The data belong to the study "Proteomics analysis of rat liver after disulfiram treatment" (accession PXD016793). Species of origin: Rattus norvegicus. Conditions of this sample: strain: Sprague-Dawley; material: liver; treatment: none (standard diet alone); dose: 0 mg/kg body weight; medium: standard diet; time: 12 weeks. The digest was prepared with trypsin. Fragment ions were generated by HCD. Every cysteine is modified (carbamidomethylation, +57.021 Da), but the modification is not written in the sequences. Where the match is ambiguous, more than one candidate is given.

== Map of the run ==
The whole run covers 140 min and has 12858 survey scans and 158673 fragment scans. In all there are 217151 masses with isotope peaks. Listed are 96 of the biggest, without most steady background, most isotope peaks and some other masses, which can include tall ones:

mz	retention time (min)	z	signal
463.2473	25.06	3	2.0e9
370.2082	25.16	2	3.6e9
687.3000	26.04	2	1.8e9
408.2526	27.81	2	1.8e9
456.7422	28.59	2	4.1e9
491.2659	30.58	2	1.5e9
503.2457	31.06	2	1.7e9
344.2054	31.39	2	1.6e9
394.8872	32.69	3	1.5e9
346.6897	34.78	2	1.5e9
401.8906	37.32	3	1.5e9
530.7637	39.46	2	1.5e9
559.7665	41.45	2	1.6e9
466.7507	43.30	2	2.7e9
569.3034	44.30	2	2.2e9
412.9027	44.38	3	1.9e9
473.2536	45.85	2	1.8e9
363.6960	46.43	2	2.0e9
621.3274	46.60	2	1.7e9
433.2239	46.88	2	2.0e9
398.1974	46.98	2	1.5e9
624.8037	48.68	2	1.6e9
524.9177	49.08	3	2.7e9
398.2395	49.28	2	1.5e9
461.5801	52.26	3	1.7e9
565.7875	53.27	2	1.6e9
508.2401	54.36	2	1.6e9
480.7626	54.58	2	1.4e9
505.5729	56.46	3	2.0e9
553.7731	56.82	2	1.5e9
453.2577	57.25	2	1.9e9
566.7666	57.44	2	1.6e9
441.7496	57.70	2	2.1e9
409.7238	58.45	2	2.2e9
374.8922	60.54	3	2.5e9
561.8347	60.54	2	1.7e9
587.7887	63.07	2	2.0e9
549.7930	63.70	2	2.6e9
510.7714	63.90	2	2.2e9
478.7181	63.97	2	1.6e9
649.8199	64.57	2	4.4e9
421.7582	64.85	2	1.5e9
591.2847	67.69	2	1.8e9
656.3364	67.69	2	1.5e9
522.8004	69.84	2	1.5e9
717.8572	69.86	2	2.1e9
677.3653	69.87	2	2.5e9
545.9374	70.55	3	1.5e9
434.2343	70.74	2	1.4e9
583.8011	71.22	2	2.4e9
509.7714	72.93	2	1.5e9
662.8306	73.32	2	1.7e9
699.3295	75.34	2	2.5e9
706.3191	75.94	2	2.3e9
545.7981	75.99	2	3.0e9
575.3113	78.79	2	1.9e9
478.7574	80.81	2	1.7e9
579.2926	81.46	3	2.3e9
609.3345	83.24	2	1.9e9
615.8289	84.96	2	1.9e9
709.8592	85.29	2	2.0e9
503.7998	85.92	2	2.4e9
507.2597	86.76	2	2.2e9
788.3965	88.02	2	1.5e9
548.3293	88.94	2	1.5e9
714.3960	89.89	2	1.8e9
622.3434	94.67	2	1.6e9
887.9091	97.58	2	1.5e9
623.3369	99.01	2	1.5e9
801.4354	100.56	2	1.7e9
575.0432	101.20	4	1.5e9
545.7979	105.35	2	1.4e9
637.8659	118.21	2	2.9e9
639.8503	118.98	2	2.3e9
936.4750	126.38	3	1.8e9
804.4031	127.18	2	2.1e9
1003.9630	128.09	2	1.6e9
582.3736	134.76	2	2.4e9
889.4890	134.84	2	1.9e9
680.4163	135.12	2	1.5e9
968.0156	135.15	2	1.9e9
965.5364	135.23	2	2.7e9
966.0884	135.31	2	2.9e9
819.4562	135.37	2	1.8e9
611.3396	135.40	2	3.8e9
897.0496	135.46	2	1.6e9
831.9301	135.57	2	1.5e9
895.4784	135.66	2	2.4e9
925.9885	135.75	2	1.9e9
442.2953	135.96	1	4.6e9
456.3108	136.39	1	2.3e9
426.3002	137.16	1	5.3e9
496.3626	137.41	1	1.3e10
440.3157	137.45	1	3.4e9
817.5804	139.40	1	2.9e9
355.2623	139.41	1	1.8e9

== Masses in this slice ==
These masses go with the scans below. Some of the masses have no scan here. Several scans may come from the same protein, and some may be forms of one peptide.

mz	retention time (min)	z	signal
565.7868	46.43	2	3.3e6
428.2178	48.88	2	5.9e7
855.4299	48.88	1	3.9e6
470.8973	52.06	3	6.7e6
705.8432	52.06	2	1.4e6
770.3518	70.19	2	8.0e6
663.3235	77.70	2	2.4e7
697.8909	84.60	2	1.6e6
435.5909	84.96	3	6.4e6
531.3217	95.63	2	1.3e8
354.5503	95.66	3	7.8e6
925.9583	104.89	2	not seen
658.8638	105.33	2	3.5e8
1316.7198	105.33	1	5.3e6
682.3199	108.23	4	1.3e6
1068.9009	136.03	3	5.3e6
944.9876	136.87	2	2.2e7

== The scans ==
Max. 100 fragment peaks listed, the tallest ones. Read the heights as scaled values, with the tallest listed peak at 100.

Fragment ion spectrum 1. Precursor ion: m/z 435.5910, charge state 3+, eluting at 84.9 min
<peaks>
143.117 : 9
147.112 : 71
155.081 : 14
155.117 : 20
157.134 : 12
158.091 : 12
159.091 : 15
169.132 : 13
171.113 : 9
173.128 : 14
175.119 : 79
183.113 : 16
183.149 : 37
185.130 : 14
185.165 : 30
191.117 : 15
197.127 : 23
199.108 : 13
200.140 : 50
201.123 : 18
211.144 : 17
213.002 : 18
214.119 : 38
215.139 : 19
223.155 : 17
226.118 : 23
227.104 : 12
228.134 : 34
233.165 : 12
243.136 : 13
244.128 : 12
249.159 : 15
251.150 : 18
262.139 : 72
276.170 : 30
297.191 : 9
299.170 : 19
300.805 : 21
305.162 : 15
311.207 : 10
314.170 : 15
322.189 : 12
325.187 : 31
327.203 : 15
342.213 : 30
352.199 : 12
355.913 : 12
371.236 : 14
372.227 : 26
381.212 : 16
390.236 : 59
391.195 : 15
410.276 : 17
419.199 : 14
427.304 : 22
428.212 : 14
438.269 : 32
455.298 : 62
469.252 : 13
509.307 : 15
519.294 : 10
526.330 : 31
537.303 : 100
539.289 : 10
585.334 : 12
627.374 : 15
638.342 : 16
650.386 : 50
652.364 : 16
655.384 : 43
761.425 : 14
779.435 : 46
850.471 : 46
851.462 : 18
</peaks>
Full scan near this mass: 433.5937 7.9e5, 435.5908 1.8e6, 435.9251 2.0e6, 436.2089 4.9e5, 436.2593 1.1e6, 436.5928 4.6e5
What each peak is:
537.303: y_4
262.139: y_2
147.112: y_1
455.298: b_4
390.236: y_3
200.140: int NL-CO
650.386: y_5
850.471: y_7
779.435: y_6
655.384: b_6
214.119: int VN
228.134: int NL
438.269: b_4-NH3
526.330: b_5
325.187: b_3-NH3
276.170: int FK
342.213: b_3
372.227: y_3-H2O
427.304: a_4
215.139: int EL-CO
299.170: int NLA
211.144: b_2-NH3
638.342: b_6-NH3
381.212: y_6-H2O^2+
391.195: int FKD
509.307: b_5-NH3
327.203: int VNL
314.170: int LAE
761.425: y_6-H2O
185.130: int LA
428.212: int NLAE
243.136: int EL
244.128: y_2-H2O
157.134: int LA-CO
519.294: y_4-H2O
Proposed peptides:
1) KVNLAELFKDK | 99%

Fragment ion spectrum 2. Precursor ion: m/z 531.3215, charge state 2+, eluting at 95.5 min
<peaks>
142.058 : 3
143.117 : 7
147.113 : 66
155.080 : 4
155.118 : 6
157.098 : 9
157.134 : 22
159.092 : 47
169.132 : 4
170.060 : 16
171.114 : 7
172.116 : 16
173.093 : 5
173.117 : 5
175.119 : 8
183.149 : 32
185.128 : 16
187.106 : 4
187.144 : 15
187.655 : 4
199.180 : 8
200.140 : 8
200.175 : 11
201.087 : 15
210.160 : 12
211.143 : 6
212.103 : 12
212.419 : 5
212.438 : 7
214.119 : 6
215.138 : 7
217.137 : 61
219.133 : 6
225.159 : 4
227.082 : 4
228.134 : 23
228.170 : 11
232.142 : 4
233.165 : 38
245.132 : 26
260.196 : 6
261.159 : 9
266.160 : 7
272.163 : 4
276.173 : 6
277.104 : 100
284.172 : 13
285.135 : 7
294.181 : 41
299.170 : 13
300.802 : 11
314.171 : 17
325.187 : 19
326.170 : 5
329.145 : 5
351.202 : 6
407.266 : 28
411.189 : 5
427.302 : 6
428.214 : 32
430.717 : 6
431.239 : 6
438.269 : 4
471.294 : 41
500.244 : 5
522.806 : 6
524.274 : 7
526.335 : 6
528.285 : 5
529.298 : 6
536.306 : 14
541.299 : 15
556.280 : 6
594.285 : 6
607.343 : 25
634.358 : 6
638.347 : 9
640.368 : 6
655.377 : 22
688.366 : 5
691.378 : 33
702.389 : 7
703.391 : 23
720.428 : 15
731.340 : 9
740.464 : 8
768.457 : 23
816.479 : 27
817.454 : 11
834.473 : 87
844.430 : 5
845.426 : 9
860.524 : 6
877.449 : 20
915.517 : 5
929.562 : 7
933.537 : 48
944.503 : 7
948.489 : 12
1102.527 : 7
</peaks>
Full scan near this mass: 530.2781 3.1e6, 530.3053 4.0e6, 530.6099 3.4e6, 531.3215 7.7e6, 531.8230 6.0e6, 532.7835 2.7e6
Relative to scan 1, the neutral mass is about 243.12 Da lighter. The peaks in common include scan 1's b_5, b_6 and y_1. Moved by the same mass: scan 1's y_4 to 294.181 (y_2 here), y_5 to 407.266 (y_3 here), y_6 to 536.306 (y_4 here), y_7 to 607.343 (y_5 here).
What each peak is:
834.473: y_7
147.113: y_1
933.537: y_8
294.181: y_2
428.214: int NLAE
407.266: y_3
607.343: y_5
768.457: b_7
655.377: b_6
325.187: b_3-NH3
314.171: int LAE
720.428: y_6
536.306: y_4
299.170: int NLA
210.160: b_2-H2O
817.454: y_7-NH3
228.170: b_2
200.175: a_2
638.347: b_6-NH3
740.464: a_7
526.335: b_5
211.143: b_2-NH3
522.806: precursor-NH3^2+
915.517: b_8
438.269: b_4-NH3
Proposed peptides:
1) KVNLAELFK | 99%

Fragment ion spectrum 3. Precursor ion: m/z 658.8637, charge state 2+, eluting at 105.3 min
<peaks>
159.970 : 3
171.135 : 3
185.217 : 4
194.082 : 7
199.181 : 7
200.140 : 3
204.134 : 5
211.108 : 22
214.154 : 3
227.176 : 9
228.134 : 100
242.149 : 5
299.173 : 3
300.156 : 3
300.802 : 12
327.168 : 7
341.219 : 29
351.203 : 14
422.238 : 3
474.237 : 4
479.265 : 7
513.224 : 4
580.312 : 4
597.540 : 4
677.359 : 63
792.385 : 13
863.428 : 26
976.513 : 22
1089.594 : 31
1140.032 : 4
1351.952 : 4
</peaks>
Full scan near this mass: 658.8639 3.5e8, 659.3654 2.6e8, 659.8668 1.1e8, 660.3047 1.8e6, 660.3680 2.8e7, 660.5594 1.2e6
What each peak is:
228.134: b_2
677.359: y_7
1089.594: y_11
341.219: b_3
863.428: y_9
976.513: y_10
211.108: b_2-NH3
351.203: y_3
792.385: y_8
227.176: int LL
199.181: int LL-CO
479.265: y_5
327.168: int PTGA
204.134: y_2
242.149: int QL
474.237: int PTGAF
580.312: y_6
422.238: y_4
300.156: int LAD
200.140: a_2
214.154: int QL-CO
Proposed peptides:
1) VQLLADPTGAFGK | 99%

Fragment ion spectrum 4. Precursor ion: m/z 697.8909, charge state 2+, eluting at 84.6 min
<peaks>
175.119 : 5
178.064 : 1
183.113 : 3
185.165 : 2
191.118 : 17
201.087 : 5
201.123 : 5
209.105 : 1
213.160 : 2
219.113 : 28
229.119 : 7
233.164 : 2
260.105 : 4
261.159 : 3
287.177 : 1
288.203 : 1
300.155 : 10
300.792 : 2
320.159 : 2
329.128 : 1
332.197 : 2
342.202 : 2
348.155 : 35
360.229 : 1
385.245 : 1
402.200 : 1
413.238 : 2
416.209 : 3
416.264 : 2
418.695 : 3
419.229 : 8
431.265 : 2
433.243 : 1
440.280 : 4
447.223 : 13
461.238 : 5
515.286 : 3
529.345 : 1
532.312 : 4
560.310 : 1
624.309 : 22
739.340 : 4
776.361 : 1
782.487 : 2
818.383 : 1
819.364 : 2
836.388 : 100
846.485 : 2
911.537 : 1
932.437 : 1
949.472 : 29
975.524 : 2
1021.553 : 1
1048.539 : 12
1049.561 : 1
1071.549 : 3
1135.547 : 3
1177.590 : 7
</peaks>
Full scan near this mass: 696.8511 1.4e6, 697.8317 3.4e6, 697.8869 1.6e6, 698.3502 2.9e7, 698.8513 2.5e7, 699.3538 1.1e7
What each peak is: -
Proposed peptides: not identified
Part of the spectrum fits: FAEVLPDGTYQR, charge 2, m/z 698.35; its peaks: y_1 175.119, b_2 219.113, b_3 348.155, b_4 447.223, b_5 560.310, y_5 624.309, y_6 739.340, y_7 836.388, y_8 949.472, y_9 1048.539, y_10 1177.590

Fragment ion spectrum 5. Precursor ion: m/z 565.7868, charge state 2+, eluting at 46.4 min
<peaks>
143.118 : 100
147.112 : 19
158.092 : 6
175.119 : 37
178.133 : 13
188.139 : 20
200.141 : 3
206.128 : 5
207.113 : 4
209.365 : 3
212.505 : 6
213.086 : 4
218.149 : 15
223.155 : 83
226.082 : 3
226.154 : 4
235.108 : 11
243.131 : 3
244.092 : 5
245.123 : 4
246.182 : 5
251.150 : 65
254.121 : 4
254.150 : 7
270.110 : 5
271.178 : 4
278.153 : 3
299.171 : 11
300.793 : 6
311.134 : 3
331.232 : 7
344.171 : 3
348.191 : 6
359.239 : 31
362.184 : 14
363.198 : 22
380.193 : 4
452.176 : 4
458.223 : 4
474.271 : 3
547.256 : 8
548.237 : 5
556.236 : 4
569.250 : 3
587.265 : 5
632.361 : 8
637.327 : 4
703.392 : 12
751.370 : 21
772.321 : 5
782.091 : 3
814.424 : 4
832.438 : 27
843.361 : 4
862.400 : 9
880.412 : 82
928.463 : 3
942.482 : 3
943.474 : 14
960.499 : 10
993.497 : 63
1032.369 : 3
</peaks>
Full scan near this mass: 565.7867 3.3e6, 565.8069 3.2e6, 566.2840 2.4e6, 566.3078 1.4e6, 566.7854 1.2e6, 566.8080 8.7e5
What each peak is:
223.155: a_2
880.412: y_7
251.150: b_2
993.497: y_8
175.119: y_1
359.239: y_3
751.370: y_6
362.184: b_3-H2O
862.400: y_7-H2O
158.092: y_1-NH3
244.092: int EN
772.321: b_6
637.327: y_5
380.193: b_3
271.178: y_2-NH3
843.361: b_7
226.082: int EN-H2O
243.131: int LE
Proposed peptides:
1) HLENYDAIR | 90%

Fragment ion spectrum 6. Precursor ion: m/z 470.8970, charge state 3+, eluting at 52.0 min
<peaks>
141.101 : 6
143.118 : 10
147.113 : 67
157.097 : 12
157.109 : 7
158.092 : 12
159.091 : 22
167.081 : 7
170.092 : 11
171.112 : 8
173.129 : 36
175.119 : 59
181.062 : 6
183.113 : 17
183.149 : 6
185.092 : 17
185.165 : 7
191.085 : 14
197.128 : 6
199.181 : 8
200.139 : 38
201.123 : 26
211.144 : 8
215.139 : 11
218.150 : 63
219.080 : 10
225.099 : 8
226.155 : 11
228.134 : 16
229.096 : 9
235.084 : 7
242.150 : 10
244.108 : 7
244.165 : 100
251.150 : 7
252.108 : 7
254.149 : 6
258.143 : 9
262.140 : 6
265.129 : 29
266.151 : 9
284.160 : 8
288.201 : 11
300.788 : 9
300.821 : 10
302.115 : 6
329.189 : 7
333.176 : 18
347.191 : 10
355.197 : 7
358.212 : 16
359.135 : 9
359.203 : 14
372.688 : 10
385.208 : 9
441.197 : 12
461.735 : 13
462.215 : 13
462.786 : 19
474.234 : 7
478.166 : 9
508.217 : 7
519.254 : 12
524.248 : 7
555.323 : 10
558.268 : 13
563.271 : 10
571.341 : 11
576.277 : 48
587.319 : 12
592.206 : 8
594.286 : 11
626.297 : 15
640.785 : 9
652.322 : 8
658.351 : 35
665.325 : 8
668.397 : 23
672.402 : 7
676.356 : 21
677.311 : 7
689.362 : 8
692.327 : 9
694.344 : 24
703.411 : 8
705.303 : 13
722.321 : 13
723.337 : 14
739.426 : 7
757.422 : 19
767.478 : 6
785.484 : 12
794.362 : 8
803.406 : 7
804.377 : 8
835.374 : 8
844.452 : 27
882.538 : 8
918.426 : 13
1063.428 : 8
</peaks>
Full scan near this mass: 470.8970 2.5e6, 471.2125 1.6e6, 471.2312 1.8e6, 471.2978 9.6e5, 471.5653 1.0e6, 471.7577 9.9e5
What each peak is:
147.113: y_1
218.150: y_2
576.277: y_5
200.139: y_2-H2O
201.123: y_2-NH3
159.091: W immonium
333.176: y_3
918.426: y_8
722.321: b_6
558.268: y_5-H2O
519.254: y_4
242.150: b_2
640.785: y_11-NH3^2+
359.135: int GWD
689.362: y_6
803.406: y_7
Proposed peptides:
1) IQNHDNLGWDAK | 99%

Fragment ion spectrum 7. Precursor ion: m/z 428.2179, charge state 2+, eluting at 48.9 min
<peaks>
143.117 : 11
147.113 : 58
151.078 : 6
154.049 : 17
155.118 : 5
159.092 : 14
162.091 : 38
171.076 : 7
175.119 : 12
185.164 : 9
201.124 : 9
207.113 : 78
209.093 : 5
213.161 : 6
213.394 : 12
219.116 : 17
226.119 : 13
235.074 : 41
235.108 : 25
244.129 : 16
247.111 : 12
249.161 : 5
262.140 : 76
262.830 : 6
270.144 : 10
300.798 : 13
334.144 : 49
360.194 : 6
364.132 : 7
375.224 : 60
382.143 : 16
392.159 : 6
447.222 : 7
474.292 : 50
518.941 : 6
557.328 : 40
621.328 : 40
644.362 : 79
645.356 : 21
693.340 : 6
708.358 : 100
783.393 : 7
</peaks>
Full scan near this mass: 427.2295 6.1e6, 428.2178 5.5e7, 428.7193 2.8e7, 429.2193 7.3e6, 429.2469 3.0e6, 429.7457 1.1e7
What each peak is:
708.358: y_6
644.362: y_6-CH4SO
207.113: a_2
262.140: y_2
375.224: y_3
147.113: y_1
474.292: y_4
334.144: int SM[+15.9949]V
235.074: int SM[+15.9949]
557.328: y_5-CH4SO
621.328: y_5
235.108: b_2
219.116: int M[+15.9949]V-CO
244.129: y_2-H2O
382.143: b_3
247.111: int M[+15.9949]V
185.164: int VI-CO
364.132: b_3-H2O
213.161: int VI
360.194: int M[+15.9949]VI
Proposed peptides:
1) FSM[+15.9949]VIDK | 99%

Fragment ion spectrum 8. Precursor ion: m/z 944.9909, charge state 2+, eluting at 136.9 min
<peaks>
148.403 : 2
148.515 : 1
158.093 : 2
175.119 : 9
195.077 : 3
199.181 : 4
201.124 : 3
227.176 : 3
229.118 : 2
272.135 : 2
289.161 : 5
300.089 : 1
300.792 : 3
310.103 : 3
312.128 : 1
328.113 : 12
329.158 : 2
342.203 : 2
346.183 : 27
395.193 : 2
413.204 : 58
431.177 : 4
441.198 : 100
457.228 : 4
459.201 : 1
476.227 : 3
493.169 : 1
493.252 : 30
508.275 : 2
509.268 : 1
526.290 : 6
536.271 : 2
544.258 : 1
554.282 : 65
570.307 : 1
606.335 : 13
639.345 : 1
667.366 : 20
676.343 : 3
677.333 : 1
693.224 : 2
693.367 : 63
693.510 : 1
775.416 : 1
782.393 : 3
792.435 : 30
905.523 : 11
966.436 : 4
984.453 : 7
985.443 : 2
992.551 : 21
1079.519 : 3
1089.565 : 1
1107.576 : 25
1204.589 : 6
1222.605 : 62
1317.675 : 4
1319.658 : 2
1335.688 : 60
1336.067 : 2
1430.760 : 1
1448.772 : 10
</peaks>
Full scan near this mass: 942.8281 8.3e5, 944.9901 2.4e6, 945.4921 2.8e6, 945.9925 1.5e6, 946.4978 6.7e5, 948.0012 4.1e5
What each peak is:
441.198: b_4
554.282: b_5
693.367: y_6
1222.605: y_11
1335.688: y_12
413.204: a_4
493.252: y_4
792.435: y_7
346.183: y_3
1107.576: y_10
992.551: y_9
667.366: b_6
606.335: y_5
328.113: b_3
905.523: y_8
1448.772: y_13
175.119: y_1
984.453: b_9
526.290: a_5
1204.589: y_11-H2O
289.161: y_2
1317.675: y_12-H2O
199.181: int LL-CO
431.177: int LDDS
457.228: int LLDD
966.436: b_9-H2O
676.343: y_6-NH3
201.124: int SL
195.077: b_2-H2O
1079.519: b_10-H2O
476.227: y_4-NH3
310.103: b_3-H2O
227.176: int LL
782.393: b_7
342.203: int DLL
329.158: y_3-NH3
229.118: int DL
536.271: b_5-H2O
158.093: y_1-NH3
272.135: y_2-NH3
1089.565: y_10-H2O
1430.760: y_13-H2O
775.416: y_7-NH3
Proposed peptides:
1) [-18.0106]-ETDLLLDDSLVSLFGNR | 75%

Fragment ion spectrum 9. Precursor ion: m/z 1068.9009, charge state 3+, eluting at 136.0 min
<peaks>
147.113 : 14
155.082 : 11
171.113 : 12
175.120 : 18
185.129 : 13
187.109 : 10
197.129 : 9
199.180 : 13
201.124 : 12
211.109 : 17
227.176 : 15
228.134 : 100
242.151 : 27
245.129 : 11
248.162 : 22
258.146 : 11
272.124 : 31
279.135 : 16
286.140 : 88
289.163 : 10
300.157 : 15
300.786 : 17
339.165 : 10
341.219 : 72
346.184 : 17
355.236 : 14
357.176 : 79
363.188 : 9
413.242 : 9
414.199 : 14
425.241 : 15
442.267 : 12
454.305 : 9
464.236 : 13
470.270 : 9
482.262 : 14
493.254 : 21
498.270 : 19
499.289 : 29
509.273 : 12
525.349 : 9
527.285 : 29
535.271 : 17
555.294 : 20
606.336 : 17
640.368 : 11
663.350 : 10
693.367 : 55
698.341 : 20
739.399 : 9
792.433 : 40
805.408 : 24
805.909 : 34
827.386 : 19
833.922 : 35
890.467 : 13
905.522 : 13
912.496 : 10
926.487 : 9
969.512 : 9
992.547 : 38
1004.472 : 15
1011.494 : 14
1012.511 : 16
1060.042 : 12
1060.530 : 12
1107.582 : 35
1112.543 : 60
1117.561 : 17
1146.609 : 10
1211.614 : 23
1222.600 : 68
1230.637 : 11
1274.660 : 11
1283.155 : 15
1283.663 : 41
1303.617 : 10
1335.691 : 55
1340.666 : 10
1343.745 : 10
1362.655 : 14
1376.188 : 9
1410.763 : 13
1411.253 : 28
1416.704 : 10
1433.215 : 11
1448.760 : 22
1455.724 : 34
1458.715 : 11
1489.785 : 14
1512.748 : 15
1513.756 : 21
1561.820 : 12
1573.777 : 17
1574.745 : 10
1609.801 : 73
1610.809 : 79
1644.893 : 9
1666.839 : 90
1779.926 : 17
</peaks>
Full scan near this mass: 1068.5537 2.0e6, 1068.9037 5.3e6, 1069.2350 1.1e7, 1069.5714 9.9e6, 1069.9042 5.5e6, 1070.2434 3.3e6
What each peak is:
228.134: b_2
341.219: b_3
1222.600: y_11
693.367: y_6
1335.691: y_12
1283.663: y_24^2+ iso1
792.433: y_7
992.547: y_9
1107.582: y_10
1448.760: y_13
493.254: y_4
175.120: y_1
606.336: y_5
211.109: b_2-NH3
346.184: y_3
300.157: int LAD
1283.155: y_24^2+
355.236: int QLL
905.522: y_8
640.368: b_6
1274.660: y_24-NH3^2+
1340.666: y_25^2+
289.163: y_2
1146.609: y_21-H2O^2+
1376.188: y_26^2+
926.487: b_18-H2O^2+
525.349: b_5
413.242: int LLAD
454.305: b_4
Proposed peptides:
1) VQLLADPTGAFGKETDLLLDDSLVSLFGNR | 99%

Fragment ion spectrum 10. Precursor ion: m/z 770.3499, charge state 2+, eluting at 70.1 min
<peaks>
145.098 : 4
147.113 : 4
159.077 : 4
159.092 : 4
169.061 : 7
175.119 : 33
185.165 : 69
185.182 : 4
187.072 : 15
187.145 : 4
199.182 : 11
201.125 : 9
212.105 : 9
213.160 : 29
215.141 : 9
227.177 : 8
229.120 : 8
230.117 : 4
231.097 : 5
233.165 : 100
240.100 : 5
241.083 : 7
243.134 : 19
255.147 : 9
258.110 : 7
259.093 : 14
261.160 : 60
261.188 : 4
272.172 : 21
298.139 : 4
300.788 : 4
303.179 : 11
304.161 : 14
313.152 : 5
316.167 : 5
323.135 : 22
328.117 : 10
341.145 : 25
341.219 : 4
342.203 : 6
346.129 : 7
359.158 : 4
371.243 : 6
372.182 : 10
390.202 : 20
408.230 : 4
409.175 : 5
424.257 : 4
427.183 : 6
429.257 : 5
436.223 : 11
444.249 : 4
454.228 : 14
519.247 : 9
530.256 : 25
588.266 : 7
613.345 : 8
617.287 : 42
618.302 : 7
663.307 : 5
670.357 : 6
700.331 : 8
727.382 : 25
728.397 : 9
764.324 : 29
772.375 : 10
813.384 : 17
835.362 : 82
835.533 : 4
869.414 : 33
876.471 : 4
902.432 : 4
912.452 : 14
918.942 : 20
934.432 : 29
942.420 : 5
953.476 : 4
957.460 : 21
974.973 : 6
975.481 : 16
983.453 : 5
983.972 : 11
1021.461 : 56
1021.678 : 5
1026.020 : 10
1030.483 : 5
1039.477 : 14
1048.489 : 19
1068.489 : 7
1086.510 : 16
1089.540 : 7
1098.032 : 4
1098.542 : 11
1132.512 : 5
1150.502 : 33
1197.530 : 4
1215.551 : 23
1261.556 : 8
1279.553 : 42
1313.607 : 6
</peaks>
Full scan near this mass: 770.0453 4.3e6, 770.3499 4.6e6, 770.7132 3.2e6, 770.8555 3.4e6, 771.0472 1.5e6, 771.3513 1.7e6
What each peak is:
233.165: a_2
835.362: y_7
261.160: b_2
1021.461: y_9
617.287: y_5
1279.553: y_11
175.119: y_1
1150.502: y_10
764.324: y_6
934.432: y_8
530.256: y_4
1215.551: y_11-CH4SO
957.460: y_9-CH4SO
390.202: b_3
243.134: int LE
1086.510: y_10-CH4SO
304.161: y_2
259.093: int EE
519.247: b_4
215.141: int LE-CO
700.331: y_6-CH4SO
241.083: int EE-H2O
588.266: b_5-H2O
409.175: y_7-H2O^2+
231.097: int EE-CO
Proposed peptides:
1) FLEESVAM[+15.9949]SPEER | 90%

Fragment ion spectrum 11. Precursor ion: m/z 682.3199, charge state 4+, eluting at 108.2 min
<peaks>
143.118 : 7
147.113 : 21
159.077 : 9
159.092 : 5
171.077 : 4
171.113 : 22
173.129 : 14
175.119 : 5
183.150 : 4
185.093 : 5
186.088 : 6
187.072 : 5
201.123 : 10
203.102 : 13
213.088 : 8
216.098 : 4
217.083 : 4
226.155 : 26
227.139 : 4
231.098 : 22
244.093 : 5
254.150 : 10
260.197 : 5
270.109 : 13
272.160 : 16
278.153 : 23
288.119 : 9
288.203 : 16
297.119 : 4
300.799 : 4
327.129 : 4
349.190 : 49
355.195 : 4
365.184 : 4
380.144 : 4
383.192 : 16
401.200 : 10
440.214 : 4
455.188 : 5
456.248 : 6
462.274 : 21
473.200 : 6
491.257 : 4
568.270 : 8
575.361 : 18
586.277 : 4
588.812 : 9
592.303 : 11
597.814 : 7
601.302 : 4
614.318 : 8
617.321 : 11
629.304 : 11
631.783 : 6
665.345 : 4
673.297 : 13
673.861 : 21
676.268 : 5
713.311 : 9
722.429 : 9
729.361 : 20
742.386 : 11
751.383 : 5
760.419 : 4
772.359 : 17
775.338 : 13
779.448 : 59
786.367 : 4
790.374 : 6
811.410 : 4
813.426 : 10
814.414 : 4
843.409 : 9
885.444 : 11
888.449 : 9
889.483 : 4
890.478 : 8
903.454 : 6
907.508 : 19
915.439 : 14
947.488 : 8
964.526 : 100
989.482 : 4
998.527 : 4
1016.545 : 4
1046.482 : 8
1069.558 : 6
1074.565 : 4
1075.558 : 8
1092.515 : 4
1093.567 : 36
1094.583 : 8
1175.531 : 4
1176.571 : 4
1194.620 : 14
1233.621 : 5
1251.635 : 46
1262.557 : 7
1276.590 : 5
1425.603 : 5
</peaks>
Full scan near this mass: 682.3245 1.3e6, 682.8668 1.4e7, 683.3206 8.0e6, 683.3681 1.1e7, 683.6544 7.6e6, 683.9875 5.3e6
What each peak is:
729.361: y_6
915.439: y_7
592.303: y_5
742.386: b_7
629.304: b_6
813.426: b_8
159.077: b_2
713.311: y_11^2+
1046.482: y_8
1262.557: y_10
631.783: y_10^2+
175.119: y_1
1276.590: b_23^2+
1425.603: y_11
159.092: W immonium
365.184: y_6^2+
1175.531: y_9
586.277: b_12-NH3^2+
491.257: y_4
Proposed peptides:
1) GTHYGLLANSSSIYSEMWHTQSTR | 90%
Apparently also in the isolation window: IGTEGQGFLIAMK, charge 2, m/z 682.87; its peaks: y_1 147.113, b_2 171.113, b_3 272.160, y_2 278.153, y_3 349.190, b_4 401.200, y_4 462.274, y_5 575.361, y_6 722.429, y_7 779.448, b_8 790.374, b_9 903.454, y_8 907.508, y_9 964.526, b_10 1016.545, y_10 1093.567, y_11 1194.620, y_12 1251.635

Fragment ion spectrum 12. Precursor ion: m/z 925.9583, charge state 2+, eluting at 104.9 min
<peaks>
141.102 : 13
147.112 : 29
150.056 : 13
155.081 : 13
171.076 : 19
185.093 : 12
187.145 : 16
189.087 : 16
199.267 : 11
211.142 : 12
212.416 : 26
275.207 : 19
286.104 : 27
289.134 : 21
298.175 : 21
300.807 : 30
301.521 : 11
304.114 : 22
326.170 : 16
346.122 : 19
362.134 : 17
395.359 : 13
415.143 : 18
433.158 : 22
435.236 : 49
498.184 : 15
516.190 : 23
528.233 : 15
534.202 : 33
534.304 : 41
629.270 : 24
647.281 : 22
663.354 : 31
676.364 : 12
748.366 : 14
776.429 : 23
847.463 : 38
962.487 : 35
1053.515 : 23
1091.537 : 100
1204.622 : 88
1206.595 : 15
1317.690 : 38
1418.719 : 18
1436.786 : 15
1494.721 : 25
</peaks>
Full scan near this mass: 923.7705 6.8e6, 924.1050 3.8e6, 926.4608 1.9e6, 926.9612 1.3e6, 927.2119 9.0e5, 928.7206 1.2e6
What each peak is:
1091.537: y_9
1204.622: y_10
435.236: y_3
534.304: y_4
1317.690: y_11
847.463: y_7
962.487: y_8
534.202: b_5
663.354: y_5
147.112: y_1
286.104: b_3-H2O
629.270: b_6-H2O
516.190: b_5-H2O
776.429: y_6
304.114: b_3
647.281: b_6
433.158: b_4
289.134: int CK
275.207: y_2
171.076: b_2-H2O
346.122: int DET
415.143: b_4-H2O
189.087: b_2
Proposed peptides:
1) TSDETLLEDAIEVCKK | 99%

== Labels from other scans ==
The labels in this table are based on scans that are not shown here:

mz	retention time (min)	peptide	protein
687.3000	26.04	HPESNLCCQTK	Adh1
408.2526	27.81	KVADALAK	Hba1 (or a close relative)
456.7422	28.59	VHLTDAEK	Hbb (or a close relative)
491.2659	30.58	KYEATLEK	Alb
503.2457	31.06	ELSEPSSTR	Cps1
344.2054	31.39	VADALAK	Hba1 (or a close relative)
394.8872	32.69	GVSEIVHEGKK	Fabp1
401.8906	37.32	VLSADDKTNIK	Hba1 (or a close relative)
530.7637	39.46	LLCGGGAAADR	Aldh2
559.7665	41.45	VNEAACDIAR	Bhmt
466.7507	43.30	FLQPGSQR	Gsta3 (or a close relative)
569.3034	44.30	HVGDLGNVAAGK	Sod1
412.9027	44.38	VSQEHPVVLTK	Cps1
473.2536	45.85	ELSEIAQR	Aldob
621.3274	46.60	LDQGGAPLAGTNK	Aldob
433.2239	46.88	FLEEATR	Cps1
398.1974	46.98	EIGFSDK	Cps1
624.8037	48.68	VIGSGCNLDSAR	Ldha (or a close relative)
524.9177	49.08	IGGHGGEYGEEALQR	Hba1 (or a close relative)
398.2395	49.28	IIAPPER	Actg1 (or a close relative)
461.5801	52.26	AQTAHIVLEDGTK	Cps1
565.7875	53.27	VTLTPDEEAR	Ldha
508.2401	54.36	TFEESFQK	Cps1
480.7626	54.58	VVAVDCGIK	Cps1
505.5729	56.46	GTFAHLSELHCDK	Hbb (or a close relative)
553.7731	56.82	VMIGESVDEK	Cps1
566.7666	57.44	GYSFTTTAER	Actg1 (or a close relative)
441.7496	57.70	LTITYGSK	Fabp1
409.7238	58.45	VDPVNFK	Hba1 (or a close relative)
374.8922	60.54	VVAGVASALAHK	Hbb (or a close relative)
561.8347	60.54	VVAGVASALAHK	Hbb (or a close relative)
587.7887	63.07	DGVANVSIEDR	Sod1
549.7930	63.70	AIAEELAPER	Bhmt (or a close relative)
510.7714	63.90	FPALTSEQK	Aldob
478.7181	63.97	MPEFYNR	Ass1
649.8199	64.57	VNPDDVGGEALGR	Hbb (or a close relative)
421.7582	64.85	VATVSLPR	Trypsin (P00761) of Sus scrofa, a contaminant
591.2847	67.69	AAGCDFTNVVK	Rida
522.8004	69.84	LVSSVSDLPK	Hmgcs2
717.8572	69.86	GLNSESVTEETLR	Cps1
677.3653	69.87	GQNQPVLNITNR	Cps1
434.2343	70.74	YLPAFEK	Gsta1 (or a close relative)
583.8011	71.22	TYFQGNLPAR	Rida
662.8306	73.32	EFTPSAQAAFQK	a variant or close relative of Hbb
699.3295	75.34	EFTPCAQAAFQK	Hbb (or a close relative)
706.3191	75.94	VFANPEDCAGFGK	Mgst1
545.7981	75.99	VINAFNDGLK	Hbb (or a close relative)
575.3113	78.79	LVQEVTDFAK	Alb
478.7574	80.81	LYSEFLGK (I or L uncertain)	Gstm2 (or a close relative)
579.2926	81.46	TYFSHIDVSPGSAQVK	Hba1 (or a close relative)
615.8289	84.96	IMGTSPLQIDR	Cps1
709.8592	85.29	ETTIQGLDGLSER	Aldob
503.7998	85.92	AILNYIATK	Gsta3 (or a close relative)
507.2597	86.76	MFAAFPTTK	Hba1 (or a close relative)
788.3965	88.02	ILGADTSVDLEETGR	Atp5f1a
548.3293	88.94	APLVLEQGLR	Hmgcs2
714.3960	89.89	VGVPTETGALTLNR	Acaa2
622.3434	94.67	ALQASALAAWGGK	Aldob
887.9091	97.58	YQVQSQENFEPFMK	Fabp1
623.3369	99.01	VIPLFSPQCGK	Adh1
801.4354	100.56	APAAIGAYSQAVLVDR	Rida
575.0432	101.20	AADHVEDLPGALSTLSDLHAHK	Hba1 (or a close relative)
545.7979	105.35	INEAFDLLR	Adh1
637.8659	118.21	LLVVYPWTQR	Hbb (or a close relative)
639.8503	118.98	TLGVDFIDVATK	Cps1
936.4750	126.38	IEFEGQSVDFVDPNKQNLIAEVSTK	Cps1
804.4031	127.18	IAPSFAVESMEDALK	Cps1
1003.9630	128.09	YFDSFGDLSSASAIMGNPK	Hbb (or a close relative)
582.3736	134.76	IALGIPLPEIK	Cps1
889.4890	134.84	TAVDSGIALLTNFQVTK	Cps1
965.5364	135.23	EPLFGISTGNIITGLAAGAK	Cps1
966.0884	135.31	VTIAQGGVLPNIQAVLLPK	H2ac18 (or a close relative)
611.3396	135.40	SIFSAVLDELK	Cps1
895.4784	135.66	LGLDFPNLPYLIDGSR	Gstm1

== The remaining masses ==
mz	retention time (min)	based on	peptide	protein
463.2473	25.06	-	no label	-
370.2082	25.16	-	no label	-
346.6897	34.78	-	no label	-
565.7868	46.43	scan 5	HLENYDAIR	Uchl3
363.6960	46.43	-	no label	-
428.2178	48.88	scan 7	FSM[+15.9949]VIDK	Prdx5
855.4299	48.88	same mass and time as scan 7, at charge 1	FSM[+15.9949]VIDK	Prdx5
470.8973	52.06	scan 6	IQNHDNLGWDAK	Abcb7
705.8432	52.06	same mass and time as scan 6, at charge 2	IQNHDNLGWDAK	Abcb7
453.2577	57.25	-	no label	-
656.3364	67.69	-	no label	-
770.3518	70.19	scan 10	FLEESVAM[+15.9949]SPEER	Uchl3
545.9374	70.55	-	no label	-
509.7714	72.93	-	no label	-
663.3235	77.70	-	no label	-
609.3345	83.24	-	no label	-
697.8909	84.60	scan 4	no label	-
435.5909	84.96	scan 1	KVNLAELFKDK	Prdx5
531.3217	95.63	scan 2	KVNLAELFK	Prdx5
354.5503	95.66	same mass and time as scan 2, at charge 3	KVNLAELFK	Prdx5
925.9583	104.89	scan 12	TSDETLLEDAIEVCKK	Uchl3
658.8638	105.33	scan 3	VQLLADPTGAFGK	Prdx5
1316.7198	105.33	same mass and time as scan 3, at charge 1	VQLLADPTGAFGK	Prdx5
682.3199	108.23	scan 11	GTHYGLLANSSSIYSEMWHTQSTR	Abcb7
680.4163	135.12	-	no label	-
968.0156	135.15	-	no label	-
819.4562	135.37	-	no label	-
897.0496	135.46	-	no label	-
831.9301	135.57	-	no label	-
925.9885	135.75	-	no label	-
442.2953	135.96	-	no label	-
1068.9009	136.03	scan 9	VQLLADPTGAFGKETDLLLDDSLVSLFGNR	Prdx5
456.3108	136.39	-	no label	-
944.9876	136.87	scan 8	[-18.0106]-ETDLLLDDSLVSLFGNR (uncertain)	Prdx5, if the peptide is right
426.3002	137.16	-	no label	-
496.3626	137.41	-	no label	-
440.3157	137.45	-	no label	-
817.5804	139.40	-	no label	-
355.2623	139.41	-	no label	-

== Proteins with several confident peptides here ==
- Scans 1, 2, 3, 7 and 9: 5 peptides of Peroxiredoxin-5, mitochondrial (Prdx5, Q9R063). These scans cover residues 74-84, 146-175 and 180-186 of its 213 residues. Scan 8 may belong here too.
- Scans 5, 10 and 12: 3 peptides of Ubiquitin carboxyl-terminal hydrolase isozyme L3 (Uchl3, Q91Y78). These scans cover residues 122-134, 137-145 and 196-211 of its 230 residues.
- Scans 6 and 11: 2 peptides of Iron-sulfur clusters transporter ABCB7, mitochondrial (Abcb7, Q704E8). These scans cover residues 688-723 of its 752 residues.